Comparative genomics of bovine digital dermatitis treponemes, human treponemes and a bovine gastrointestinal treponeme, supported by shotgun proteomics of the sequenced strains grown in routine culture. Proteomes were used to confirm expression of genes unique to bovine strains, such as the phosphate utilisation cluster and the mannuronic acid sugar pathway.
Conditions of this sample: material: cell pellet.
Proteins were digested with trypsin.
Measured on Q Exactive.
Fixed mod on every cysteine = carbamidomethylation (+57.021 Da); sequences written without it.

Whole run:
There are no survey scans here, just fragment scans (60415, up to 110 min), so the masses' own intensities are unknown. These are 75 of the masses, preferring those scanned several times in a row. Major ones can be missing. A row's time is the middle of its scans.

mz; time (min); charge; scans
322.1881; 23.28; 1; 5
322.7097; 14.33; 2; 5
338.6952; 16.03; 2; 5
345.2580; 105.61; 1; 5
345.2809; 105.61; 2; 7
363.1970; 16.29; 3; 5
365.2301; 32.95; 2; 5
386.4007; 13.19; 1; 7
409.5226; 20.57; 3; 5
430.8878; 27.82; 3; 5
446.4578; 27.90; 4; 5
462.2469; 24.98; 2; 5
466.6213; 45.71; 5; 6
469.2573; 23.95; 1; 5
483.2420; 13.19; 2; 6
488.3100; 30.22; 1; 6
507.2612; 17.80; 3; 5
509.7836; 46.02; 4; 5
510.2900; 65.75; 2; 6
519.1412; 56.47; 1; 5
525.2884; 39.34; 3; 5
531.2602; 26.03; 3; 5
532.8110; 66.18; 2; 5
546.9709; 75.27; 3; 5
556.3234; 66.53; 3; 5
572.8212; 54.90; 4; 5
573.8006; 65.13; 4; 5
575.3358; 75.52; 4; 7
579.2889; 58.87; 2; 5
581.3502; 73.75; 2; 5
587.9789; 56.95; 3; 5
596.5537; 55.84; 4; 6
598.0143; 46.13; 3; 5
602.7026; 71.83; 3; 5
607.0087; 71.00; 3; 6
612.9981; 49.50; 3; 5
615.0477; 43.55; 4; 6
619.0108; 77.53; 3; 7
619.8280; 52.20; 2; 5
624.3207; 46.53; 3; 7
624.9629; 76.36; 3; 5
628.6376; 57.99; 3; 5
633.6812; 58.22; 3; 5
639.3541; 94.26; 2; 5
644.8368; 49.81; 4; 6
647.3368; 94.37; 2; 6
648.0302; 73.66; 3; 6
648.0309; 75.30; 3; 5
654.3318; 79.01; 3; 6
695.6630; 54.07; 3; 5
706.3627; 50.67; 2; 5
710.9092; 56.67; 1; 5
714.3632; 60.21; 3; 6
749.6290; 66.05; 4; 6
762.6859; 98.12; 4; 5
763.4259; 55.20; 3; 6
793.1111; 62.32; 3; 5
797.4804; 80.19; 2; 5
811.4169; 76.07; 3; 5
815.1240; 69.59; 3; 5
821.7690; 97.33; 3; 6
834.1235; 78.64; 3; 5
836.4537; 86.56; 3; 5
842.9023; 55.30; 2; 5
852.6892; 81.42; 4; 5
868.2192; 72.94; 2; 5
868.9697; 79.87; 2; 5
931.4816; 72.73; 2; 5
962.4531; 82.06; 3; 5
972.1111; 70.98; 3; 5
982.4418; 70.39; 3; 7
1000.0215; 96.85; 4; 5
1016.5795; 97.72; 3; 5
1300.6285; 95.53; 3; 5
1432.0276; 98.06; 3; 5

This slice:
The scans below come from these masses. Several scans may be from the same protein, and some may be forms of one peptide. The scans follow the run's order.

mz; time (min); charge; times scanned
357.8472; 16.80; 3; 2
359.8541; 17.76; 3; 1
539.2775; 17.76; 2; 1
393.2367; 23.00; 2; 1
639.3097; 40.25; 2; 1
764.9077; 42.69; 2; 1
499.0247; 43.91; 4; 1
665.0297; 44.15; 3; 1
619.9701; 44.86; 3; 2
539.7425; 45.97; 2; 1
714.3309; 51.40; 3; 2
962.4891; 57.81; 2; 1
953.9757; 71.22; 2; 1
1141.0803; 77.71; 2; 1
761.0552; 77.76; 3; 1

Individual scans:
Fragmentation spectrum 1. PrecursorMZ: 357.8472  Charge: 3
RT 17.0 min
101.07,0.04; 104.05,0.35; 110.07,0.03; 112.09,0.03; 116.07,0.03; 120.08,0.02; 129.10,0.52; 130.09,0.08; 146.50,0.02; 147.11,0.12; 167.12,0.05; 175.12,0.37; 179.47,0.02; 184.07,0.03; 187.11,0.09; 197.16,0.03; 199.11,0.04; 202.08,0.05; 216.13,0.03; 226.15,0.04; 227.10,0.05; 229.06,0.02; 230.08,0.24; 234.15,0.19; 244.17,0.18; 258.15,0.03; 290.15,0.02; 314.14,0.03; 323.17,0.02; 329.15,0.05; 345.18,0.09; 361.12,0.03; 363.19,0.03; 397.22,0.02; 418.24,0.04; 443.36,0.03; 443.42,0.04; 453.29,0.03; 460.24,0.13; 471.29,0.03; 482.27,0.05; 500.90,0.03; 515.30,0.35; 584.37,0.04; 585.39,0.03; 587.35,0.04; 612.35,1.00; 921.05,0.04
Candidates:
  MNDVPPKDR (high, 99%)
From: Putative sugar transporter subunit: ATP-binding component of ABC superfamily transporter (ycjV, A0A0B7H0P6, Treponema phagedenis)
Fragment assignments:
mz,ion
175.12,y1 +R
290.15,y2 +D
418.24,y3 +K
515.30,y4 +P
258.15,y4 2+
612.35,y5 +P
361.12,b3 +MND
229.06,b2-NH3
202.08,int ND-CO
226.15,int PK
230.08,int ND
329.15,int NDV
104.05,M immonium
112.09,R-NH3 immonium

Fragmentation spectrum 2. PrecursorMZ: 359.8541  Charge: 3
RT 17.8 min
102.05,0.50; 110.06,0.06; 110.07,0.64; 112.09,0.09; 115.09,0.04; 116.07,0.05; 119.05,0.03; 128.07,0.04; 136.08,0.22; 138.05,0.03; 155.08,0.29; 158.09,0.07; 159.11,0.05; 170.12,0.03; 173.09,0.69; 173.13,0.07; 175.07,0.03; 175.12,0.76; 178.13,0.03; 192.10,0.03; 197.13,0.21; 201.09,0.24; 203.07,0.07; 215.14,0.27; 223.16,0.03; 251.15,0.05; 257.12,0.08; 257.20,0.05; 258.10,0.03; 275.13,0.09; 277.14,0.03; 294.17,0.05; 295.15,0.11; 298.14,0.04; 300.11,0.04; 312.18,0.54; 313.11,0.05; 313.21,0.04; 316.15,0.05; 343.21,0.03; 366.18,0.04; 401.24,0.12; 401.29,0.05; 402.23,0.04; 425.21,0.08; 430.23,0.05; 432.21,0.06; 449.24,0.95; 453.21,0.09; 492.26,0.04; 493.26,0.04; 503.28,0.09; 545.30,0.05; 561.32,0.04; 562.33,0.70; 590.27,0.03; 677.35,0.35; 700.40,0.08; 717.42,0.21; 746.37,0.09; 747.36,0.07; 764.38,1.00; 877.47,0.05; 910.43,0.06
Candidates:
  AEISDLHHR (high, 99%)
From: Putative sugar transporter subunit: ATP-binding component of ABC superfamily transporter (ycjV, A0A0B7H0P6, Treponema phagedenis)
Fragment assignments:
mz,ion
175.12,y1 +R
312.18,y2 +H
449.24,y3 +H
562.33,y4 +L
677.35,y5 +D
764.38,y6 +S
877.47,y7 +I
201.09,b2 +AE
158.09,y1-NH3
294.17,y2-H2O
295.15,y2-NH3
432.21,y3-NH3
545.30,y4-NH3
746.37,y6-H2O
747.36,y6-NH3
173.09,a2
175.07,int SD-CO
203.07,int SD
223.16,int LH-CO
251.15,int LH
275.13,int HH
298.14,int ISD-H2O
316.15,int ISD
366.18,int DLH
453.21,int SDLH
110.07,H immonium
112.09,R-NH3 immonium

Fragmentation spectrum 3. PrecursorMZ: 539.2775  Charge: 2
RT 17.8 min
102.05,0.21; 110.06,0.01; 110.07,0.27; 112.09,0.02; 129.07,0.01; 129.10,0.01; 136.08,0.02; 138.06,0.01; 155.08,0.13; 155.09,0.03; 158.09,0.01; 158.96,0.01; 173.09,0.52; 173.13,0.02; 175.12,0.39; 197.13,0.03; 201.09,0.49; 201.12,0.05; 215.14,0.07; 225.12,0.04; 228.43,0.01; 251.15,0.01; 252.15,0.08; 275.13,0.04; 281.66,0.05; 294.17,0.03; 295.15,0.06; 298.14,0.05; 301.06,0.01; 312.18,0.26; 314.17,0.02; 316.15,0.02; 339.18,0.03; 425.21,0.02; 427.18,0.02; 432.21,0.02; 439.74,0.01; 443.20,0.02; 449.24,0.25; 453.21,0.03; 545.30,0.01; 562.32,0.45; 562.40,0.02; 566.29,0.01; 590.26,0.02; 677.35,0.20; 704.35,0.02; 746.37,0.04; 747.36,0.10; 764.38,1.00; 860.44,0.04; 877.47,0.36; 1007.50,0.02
Same neutral mass as scan 2, at another charge and at about the same time. Shared peaks include scan 2's b2, y1, y2, y3, y4, y5, y6 and y7.
Candidates:
  AEISDLHHR (high, 99%)
From: Putative sugar transporter subunit: ATP-binding component of ABC superfamily transporter (ycjV, A0A0B7H0P6, Treponema phagedenis)
Fragment assignments:
mz,ion
175.12,y1 +R
312.18,y2 +H
449.24,y3 +H
562.32,y4 +L
281.66,y4 2+
677.35,y5 +D
339.18,y5 2+
764.38,y6 +S
877.47,y7 +I
201.09,b2 +AE
314.17,b3 +I
158.09,y1-NH3
294.17,y2-H2O
295.15,y2-NH3
432.21,y3-NH3
545.30,y4-NH3
746.37,y6-H2O
747.36,y6-NH3
860.44,y7-NH3
173.09,a2
173.13,int IS-CO
201.12,int IS
251.15,int LH
275.13,int HH
298.14,int ISD-H2O
316.15,int ISD
102.05,E immonium
110.07,H immonium
112.09,R-NH3 immonium

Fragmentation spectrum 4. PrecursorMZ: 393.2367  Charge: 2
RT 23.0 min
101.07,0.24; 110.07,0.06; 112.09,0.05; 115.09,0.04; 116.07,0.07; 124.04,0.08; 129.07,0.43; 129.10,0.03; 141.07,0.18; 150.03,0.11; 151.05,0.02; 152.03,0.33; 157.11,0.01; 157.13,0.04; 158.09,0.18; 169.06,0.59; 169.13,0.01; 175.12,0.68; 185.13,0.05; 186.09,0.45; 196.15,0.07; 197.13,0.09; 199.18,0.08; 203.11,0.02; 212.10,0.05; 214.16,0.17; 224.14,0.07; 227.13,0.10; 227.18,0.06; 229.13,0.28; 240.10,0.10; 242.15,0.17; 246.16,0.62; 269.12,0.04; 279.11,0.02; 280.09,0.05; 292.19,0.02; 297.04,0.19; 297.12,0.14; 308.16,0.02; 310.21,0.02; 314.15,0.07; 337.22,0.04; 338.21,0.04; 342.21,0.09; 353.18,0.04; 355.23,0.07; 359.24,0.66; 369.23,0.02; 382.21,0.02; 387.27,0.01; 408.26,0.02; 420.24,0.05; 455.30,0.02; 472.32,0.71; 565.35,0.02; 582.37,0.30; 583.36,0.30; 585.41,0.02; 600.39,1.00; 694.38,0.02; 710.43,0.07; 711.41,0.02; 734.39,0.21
Candidates:
  GQQLIAR (high, 99%)
From: Putative sugar transporter subunit: ATP-binding component of ABC superfamily transporter (ycjV, A0A0B7H0P6, Treponema phagedenis)
Fragment assignments:
mz,ion
175.12,y1 +R
246.16,y2 +A
359.24,y3 +I
472.32,y4 +L
600.39,y5 +Q
186.09,b2 +GQ
314.15,b3 +Q
157.11,y1-H2O
229.13,y2-NH3
342.21,y3-NH3
455.30,y4-NH3
583.36,y5-NH3
711.41,y6-NH3
169.06,b2-NH3
297.12,b3-NH3
158.09,a2
157.13,int IA-CO
185.13,int IA
199.18,int LI-CO
214.16,int QL-CO
227.18,int LI
242.15,int QL
355.23,int QLI
112.09,R-NH3 immonium

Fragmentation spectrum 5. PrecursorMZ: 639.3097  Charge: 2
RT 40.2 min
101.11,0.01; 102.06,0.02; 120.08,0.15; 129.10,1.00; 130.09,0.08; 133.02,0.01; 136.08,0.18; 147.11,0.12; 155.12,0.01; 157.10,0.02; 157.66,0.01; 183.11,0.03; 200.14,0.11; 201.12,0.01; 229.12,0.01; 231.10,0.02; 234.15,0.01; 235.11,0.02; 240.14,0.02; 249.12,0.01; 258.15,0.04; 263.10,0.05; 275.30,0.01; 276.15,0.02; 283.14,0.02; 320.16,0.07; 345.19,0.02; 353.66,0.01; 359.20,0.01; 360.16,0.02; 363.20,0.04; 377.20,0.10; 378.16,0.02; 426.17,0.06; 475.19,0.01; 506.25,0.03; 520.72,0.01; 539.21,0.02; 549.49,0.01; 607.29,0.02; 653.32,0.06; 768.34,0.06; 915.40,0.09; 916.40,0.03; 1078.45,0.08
Candidates:
  AKYFDFETEK (high, 99%)
From: Putative sugar transporter subunit: ATP-binding component of ABC superfamily transporter (ycjV, A0A0B7H0P6, Treponema phagedenis)
Fragment assignments:
mz,ion
147.11,y1 +K
276.15,y2 +E
377.20,y3 +T
506.25,y4 +E
653.32,y5 +F
768.34,y6 +D
915.40,y7 +F
200.14,b2 +AK
363.20,b3 +Y
129.10,y1-H2O
130.09,y1-NH3
258.15,y2-H2O
183.11,b2-NH3
345.19,b3-H2O
607.29,b5-H2O
231.10,int ET
235.11,int FD-CO
263.10,int FD
360.16,int FET-H2O
378.16,int FET
426.17,int YFD
101.11,K immonium
102.06,E immonium
120.08,F immonium
136.08,Y immonium

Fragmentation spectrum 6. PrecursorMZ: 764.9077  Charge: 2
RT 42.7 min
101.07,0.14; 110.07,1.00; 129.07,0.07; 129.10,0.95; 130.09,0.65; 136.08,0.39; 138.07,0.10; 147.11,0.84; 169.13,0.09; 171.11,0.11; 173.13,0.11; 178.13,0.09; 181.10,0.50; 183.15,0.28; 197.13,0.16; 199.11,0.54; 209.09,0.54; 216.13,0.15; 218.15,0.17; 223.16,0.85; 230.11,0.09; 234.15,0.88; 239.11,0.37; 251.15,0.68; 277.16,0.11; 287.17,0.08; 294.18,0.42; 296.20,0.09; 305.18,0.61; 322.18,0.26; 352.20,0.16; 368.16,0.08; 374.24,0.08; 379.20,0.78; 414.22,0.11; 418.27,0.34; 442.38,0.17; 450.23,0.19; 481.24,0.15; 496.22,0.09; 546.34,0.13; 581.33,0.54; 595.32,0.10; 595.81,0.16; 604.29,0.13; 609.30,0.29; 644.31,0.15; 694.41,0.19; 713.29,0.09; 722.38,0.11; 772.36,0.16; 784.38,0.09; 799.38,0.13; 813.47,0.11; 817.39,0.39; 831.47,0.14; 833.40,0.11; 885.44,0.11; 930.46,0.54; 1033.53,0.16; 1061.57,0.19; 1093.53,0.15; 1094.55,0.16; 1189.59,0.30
Candidates:
  EPLGAETHLYLASK (high, 99%)
From: Putative sugar transporter subunit: ATP-binding component of ABC superfamily transporter (ycjV, A0A0B7H0P6, Treponema phagedenis)
Fragment assignments:
mz,ion
147.11,y1 +K
234.15,y2 +S
305.18,y3 +A
418.27,y4 +L
581.33,y5 +Y
831.47,y7 +HL
1061.57,y9 +ET
595.32,y11 2+ +GA
129.10,y1-H2O
130.09,y1-NH3
216.13,y2-H2O
287.17,y3-H2O
813.47,y7-H2O
209.09,b2-H2O
322.18,b3-H2O
379.20,b4-H2O
450.23,b5-H2O
817.39,b8-H2O
930.46,b9-H2O
1093.53,b10-H2O
199.11,a2
101.07,int GA-CO
129.07,int GA
171.11,int LG
223.16,int HL-CO
239.11,int TH
251.15,int HL
277.16,int LY
352.20,int THL
368.16,int ETH
414.22,int HLY
110.07,H immonium
136.08,Y immonium

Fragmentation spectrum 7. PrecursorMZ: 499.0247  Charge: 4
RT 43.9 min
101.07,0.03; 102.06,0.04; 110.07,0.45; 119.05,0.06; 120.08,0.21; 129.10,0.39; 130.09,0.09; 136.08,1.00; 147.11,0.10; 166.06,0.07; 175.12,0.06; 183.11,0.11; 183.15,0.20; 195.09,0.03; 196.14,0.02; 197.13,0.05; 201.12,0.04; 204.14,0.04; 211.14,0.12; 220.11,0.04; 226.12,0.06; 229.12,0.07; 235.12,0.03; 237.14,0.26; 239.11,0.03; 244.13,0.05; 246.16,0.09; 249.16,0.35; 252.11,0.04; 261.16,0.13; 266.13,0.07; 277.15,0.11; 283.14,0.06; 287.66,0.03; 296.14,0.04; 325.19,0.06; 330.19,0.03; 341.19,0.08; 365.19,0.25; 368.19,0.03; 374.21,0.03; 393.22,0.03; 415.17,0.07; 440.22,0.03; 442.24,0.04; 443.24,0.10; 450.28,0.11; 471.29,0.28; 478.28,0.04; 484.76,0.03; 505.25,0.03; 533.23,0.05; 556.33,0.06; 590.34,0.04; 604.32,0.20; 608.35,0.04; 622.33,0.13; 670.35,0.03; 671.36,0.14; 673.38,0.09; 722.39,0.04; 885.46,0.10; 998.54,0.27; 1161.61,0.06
Candidates:
  VHQIGSPLYLYNHPINK (high, 99%)
From: Putative sugar transporter subunit: ATP-binding component of ABC superfamily transporter (ycjV, A0A0B7H0P6, Treponema phagedenis)
Fragment assignments:
mz,ion
147.11,y1 +K
261.16,y2 +N
471.29,y4 +PI
608.35,y5 +H
722.39,y6 +N
885.46,y7 +Y
443.24,y7 2+
998.54,y8 +L
1161.61,y9 +Y
237.14,b2 +VH
365.19,b3 +Q
478.28,b4 +I
622.33,b6 +GS
129.10,y1-H2O
130.09,y1-NH3
244.13,y2-NH3
604.32,b6-H2O
450.28,a4
183.15,int PL-CO
211.14,int PL
235.12,int HP
249.16,int LY-CO
252.11,int NH
266.13,int HQ
277.15,int LY
325.19,int PIN
374.21,int PLY
415.17,int YNH
440.22,int YLY
101.07,Q immonium
110.07,H immonium
136.08,Y immonium

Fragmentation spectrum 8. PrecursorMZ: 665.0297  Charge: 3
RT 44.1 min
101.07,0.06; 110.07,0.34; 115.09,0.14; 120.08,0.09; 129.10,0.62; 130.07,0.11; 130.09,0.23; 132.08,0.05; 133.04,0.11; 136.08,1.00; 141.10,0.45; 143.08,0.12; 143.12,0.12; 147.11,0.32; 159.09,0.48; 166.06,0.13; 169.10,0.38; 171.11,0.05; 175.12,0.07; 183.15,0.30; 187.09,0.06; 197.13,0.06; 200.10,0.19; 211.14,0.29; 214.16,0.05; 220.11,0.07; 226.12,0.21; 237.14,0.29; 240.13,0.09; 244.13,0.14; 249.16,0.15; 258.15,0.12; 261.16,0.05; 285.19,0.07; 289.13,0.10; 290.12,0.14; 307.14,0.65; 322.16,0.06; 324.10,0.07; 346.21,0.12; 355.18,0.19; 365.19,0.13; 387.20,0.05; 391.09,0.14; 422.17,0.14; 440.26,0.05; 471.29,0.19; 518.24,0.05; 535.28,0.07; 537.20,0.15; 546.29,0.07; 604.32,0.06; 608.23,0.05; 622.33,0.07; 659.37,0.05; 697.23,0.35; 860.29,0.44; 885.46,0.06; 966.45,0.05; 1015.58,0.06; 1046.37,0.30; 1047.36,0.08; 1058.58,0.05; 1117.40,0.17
The same neutral mass as scan 7, at another charge and at about the same time. Shared peaks include scan 7's b2, b3, b6, y1, y2, y4 and y7.
Candidates:
  VHQIGSPLYLYNHPINK (fairly high, 90%)
From: Putative sugar transporter subunit: ATP-binding component of ABC superfamily transporter (ycjV, A0A0B7H0P6, Treponema phagedenis)
Fragment assignments:
mz,ion
147.11,y1 +K
261.16,y2 +N
471.29,y4 +PI
885.46,y7 +YNH
237.14,b2 +VH
365.19,b3 +Q
622.33,b6 +IGS
129.10,y1-H2O
130.09,y1-NH3
244.13,y2-NH3
604.32,b6-H2O
240.13,int IGS-H2O
258.15,int IGS
101.07,Q immonium
110.07,H immonium
136.08,Y immonium
Probably co-isolated: IPAWYCDDCK (2+), giving b2 211.14, y2 307.14, y3 422.17, y4 537.20, y5 697.23, y6 860.29, y7 1046.37

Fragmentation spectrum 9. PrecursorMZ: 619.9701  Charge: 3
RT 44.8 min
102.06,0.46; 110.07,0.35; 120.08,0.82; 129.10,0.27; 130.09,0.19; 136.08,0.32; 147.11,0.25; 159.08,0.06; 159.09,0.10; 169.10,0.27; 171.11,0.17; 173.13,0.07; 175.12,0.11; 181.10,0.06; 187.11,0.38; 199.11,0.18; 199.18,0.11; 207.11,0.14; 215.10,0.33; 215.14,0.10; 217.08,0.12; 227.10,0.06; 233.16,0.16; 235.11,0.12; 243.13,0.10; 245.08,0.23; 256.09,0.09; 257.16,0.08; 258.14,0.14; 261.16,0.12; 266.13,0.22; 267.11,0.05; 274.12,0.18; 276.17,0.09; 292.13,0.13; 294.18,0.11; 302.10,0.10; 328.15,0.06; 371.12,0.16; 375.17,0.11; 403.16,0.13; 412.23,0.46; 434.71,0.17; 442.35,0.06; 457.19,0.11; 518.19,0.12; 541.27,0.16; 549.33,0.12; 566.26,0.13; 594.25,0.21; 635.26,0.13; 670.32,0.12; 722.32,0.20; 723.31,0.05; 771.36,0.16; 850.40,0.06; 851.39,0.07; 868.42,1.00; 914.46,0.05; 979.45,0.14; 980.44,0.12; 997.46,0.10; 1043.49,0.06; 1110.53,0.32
Candidates:
  VDEGSFILEPTEEHQK (high, 99%)
From: Putative sugar transporter subunit: ATP-binding component of ABC superfamily transporter (ycjV, A0A0B7H0P6, Treponema phagedenis)
Fragment assignments:
mz,ion
147.11,y1 +K
412.23,y3 +HQ
541.27,y4 +E
670.32,y5 +E
771.36,y6 +T
868.42,y7 +P
434.71,y7 2+
997.46,y8 +E
215.10,b2 +VD
635.26,b6
129.10,y1-H2O
130.09,y1-NH3
257.16,y2-H2O
258.14,y2-NH3
850.40,y7-H2O
851.39,y7-NH3
979.45,y8-H2O
980.44,y8-NH3
187.11,a2
171.11,int PT-CO
181.10,int PT-H2O
199.11,int PT
207.11,int SF-CO
215.14,int LE-CO
217.08,int DE-CO
227.10,int EP
233.16,int FI-CO
235.11,int SF
243.13,int LE
245.08,int DE
261.16,int FI
266.13,int HQ
267.11,int EH
292.13,int GSF
302.10,int DEG
328.15,int EPT
457.19,int EPTE
594.25,int PTEEH
102.06,E immonium
110.07,H immonium
120.08,F immonium

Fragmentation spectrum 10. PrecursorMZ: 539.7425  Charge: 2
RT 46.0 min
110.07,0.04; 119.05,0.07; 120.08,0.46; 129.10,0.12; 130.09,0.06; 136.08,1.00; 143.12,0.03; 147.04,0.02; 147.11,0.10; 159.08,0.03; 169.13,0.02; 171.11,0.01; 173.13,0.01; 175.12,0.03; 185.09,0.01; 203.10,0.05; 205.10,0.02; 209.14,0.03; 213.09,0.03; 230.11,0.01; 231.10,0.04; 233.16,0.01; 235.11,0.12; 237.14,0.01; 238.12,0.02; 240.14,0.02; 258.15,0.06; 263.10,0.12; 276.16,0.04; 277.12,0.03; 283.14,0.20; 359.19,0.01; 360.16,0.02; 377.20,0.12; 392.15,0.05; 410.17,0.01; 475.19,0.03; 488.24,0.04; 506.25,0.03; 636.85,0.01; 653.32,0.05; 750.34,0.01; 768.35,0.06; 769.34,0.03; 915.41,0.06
Relative to scan 5, the neutral mass is about 199.13 Da lighter. The peaks in common include that scan's y1, y2, y3, y4, y5, y6 and y7.
Candidates:
  YFDFETEK (high, 99%)
From: Putative sugar transporter subunit: ATP-binding component of ABC superfamily transporter (ycjV, A0A0B7H0P6, Treponema phagedenis)
Fragment assignments:
mz,ion
147.11,y1 +K
276.16,y2 +E
377.20,y3 +T
506.25,y4 +E
653.32,y5 +F
768.35,y6 +D
915.41,y7 +F
129.10,y1-H2O
130.09,y1-NH3
258.15,y2-H2O
359.19,y3-H2O
488.24,y4-H2O
750.34,y6-H2O
283.14,a2
203.10,int ET-CO
213.09,int ET-H2O
231.10,int ET
235.11,int FD-CO
263.10,int FD
277.12,int FE
392.15,int DFE
410.17,int FDF
120.08,F immonium
136.08,Y immonium

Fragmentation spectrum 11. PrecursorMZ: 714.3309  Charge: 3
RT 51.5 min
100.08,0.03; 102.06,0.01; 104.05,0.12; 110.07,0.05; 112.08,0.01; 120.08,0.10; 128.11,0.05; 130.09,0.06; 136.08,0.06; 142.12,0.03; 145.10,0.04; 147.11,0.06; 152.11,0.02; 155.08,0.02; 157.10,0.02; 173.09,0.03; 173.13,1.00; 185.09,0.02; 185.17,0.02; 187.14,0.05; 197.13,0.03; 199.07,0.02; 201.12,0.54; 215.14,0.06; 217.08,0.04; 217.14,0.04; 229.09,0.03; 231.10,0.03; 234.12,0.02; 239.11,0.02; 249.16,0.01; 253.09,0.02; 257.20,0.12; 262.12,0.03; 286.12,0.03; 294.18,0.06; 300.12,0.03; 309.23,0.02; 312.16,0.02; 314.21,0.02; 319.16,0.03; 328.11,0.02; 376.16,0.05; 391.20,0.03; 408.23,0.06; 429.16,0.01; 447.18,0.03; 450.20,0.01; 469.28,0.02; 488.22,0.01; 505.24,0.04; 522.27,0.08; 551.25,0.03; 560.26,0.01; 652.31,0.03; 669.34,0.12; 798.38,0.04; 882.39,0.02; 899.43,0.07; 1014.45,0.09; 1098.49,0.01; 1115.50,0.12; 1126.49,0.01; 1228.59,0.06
Candidates:
  ATMIYVTHDQVEAMTMGDK (fairly high, 90%)
From: Putative sugar transporter subunit: ATP-binding component of ABC superfamily transporter (ycjV, A0A0B7H0P6, Treponema phagedenis)
Fragment assignments:
mz,ion
147.11,y1 +K
319.16,y3 +GD
450.20,y4 +M
551.25,y5 +T
173.09,b2 +AT
130.09,y1-NH3
155.08,b2-H2O
286.12,b3-H2O
145.10,a2
102.06,E immonium
104.05,M immonium
110.07,H immonium
136.08,Y immonium
Probably co-isolated: TVLTDTEFNNFK (2+), giving b2 201.12, y2 294.18, b3 314.21, y3 408.23, y4 522.27, y5 669.34, y6 798.38, y7 899.43, y8 1014.45, y9 1115.50, y10 1228.59

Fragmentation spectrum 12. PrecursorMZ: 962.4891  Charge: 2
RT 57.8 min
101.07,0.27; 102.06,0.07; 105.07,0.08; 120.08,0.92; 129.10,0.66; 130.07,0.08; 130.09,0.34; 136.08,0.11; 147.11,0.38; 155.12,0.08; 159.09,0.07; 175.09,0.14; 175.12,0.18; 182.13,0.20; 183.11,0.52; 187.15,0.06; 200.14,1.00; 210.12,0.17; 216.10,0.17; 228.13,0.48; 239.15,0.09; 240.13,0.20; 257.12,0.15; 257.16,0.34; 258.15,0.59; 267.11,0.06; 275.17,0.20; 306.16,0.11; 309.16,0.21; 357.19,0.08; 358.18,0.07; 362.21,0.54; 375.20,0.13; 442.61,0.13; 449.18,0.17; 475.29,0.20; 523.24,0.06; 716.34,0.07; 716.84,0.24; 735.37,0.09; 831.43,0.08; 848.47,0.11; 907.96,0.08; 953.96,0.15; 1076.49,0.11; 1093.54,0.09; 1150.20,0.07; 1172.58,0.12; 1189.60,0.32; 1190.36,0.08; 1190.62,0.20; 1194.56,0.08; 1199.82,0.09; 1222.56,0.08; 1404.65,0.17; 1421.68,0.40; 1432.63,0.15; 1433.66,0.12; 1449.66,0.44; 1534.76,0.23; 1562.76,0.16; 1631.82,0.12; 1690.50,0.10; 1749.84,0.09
Candidates:
  QVFFGIRPEDMELSQK (high, 99%)
From: Putative sugar transporter subunit: ATP-binding component of ABC superfamily transporter (ycjV, A0A0B7H0P6, Treponema phagedenis)
Fragment assignments:
mz,ion
147.11,y1 +K
275.17,y2 +Q
362.21,y3 +S
475.29,y4 +L
735.37,y6 +ME
1076.49,y9 +PED
228.13,b2 +QV
375.20,b3 +F
848.47,b7
1189.60,b10 +PED
1562.76,b13 +MEL
129.10,y1-H2O
130.09,y1-NH3
257.16,y2-H2O
258.15,y2-NH3
210.12,b2-H2O
357.19,b3-H2O
358.18,b3-NH3
1172.58,b10-NH3
716.34,b12-H2O 2+
716.84,b12-NH3 2+
101.07,a1
200.14,a2
216.10,int SQ
102.06,E immonium
120.08,F immonium

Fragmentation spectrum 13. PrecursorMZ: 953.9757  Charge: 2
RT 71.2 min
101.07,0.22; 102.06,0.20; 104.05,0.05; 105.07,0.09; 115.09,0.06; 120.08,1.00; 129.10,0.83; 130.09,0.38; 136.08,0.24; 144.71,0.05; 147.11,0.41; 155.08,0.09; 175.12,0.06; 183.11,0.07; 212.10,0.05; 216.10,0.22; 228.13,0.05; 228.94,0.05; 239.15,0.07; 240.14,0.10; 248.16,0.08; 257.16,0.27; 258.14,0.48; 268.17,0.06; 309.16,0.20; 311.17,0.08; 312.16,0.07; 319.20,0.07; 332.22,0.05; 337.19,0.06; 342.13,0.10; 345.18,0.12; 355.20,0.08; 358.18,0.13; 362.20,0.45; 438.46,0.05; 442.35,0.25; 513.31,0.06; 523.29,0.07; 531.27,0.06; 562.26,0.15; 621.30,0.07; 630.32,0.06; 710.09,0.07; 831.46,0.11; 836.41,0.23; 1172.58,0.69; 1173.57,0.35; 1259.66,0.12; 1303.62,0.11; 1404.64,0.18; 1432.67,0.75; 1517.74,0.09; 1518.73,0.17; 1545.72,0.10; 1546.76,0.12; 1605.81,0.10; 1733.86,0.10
Compared with scan 12, the neutral mass is about 17.03 Da lighter. Recurring here: that scan's y1 and y3. Shifted by that mass: that scan's b3 to 358.18, b7 to 831.46, b10 to 1172.58, b13 to 1545.72.
Candidates:
  [Gln->pyro-Glu]-QVFFGIRPEDMELSQK (high, 99%)
From: Putative sugar transporter subunit: ATP-binding component of ABC superfamily transporter (ycjV, A0A0B7H0P6, Treponema phagedenis)
Fragment assignments:
mz,ion
147.11,y1 +K
362.20,y3 +SQ
358.18,b3 +[Gln->pyro-Glu]-QVF
562.26,b5 +FG
831.46,b7 +IR
1172.58,b10 +PED
1303.62,b11 +M
1432.67,b12 +E
1545.72,b13 +L
129.10,y1-H2O
130.09,y1-NH3
257.16,y2-H2O
258.14,y2-NH3
345.18,y3-NH3
183.11,a2
1517.74,a13
216.10,int SQ
342.13,int PED
101.07,Q immonium
102.06,E immonium
104.05,M immonium
120.08,F immonium

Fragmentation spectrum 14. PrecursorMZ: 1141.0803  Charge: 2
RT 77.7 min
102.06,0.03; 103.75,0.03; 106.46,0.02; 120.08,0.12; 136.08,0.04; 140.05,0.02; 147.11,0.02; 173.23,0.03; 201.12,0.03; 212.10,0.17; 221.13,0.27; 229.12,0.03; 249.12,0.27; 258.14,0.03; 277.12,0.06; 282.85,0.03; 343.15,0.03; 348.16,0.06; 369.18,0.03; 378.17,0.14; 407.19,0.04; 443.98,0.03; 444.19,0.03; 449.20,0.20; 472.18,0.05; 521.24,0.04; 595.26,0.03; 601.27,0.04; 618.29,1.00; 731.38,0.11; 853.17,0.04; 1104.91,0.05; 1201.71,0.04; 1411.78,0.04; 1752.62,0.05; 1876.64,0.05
Candidates:
  TFEAVEGGIGDTLIFIPNMEK (fairly high, 90%)
From: Putative sugar transporter subunit: ATP-binding component of ABC superfamily transporter (ycjV, A0A0B7H0P6, Treponema phagedenis)
Fragment assignments:
mz,ion
147.11,y1 +K
407.19,y3 +ME
521.24,y4 +N
618.29,y5 +P
731.38,y6 +I
249.12,b2 +TF
378.17,b3 +E
449.20,b4 +A
258.14,y2-H2O
601.27,y5-NH3
221.13,a2
201.12,int VE-CO
212.10,int PN
229.12,int VE
277.12,int FE
343.15,int PNM
348.16,int FEA
472.18,int PNME
102.06,E immonium
120.08,F immonium

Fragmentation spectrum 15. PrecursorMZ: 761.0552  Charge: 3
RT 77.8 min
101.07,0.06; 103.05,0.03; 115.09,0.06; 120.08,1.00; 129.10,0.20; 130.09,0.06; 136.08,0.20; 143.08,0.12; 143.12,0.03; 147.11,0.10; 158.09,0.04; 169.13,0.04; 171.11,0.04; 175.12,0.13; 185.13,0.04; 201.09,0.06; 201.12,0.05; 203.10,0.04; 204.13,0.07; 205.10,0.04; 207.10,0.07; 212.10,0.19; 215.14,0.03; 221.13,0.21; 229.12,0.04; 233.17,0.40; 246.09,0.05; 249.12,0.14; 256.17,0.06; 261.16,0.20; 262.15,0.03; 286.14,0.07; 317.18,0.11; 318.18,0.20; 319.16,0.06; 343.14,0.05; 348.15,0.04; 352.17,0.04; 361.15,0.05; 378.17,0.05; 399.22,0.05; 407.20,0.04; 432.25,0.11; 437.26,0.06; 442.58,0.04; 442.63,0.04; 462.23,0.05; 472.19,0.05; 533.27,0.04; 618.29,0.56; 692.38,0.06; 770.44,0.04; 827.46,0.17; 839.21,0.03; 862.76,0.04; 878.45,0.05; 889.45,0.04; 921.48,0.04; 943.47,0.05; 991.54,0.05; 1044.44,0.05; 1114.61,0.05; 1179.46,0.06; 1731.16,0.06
The same neutral mass as scan 14, at another charge and at about the same time. The peaks in common include that scan's b2, b3, y1, y3 and y5.
Candidates:
  TFEAVEGGIGDTLIFIPNMEK (fairly high, 90%)
From: Putative sugar transporter subunit: ATP-binding component of ABC superfamily transporter (ycjV, A0A0B7H0P6, Treponema phagedenis)
Fragment assignments:
mz,ion
147.11,y1 +K
407.20,y3 +ME
618.29,y5 +PN
878.45,y7 +FI
991.54,y8 +I
249.12,b2 +TF
378.17,b3 +E
129.10,y1-H2O
130.09,y1-NH3
943.47,y18-H2O 2+
221.13,a2
286.14,int VEG
343.14,int PNM
348.15,int FEA
472.19,int PNME
120.08,F immonium

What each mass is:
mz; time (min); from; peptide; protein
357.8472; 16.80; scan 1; MNDVPPKDR; ycjV
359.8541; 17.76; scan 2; AEISDLHHR; ycjV
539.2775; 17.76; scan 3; AEISDLHHR; ycjV
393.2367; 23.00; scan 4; GQQLIAR; ycjV
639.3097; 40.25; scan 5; AKYFDFETEK; ycjV
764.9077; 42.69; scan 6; EPLGAETHLYLASK; ycjV
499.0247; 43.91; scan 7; VHQIGSPLYLYNHPINK; ycjV
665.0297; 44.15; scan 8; VHQIGSPLYLYNHPINK; ycjV
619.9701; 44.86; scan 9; VDEGSFILEPTEEHQK; ycjV
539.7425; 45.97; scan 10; YFDFETEK; ycjV
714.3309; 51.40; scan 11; ATMIYVTHDQVEAMTMGDK; ycjV
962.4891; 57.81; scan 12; QVFFGIRPEDMELSQK; ycjV
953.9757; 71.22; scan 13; [Gln->pyro-Glu]-QVFFGIRPEDMELSQK; ycjV
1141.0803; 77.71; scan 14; TFEAVEGGIGDTLIFIPNMEK; ycjV
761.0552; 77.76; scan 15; TFEAVEGGIGDTLIFIPNMEK; ycjV

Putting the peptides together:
- Scans 1, 2, 3, 4, 5, 6, 7, 8, 9, 10, 11, 12, 13, 14 and 15: 11 peptides of Putative sugar transporter subunit: ATP-binding component of ABC superfamily transporter (ycjV, A0A0B7H0P6, Treponema phagedenis). These scans cover residues 68-76, 175-183, 186-204, 213-229, 256-271, 280-295 and 310-361 of its 370 residues.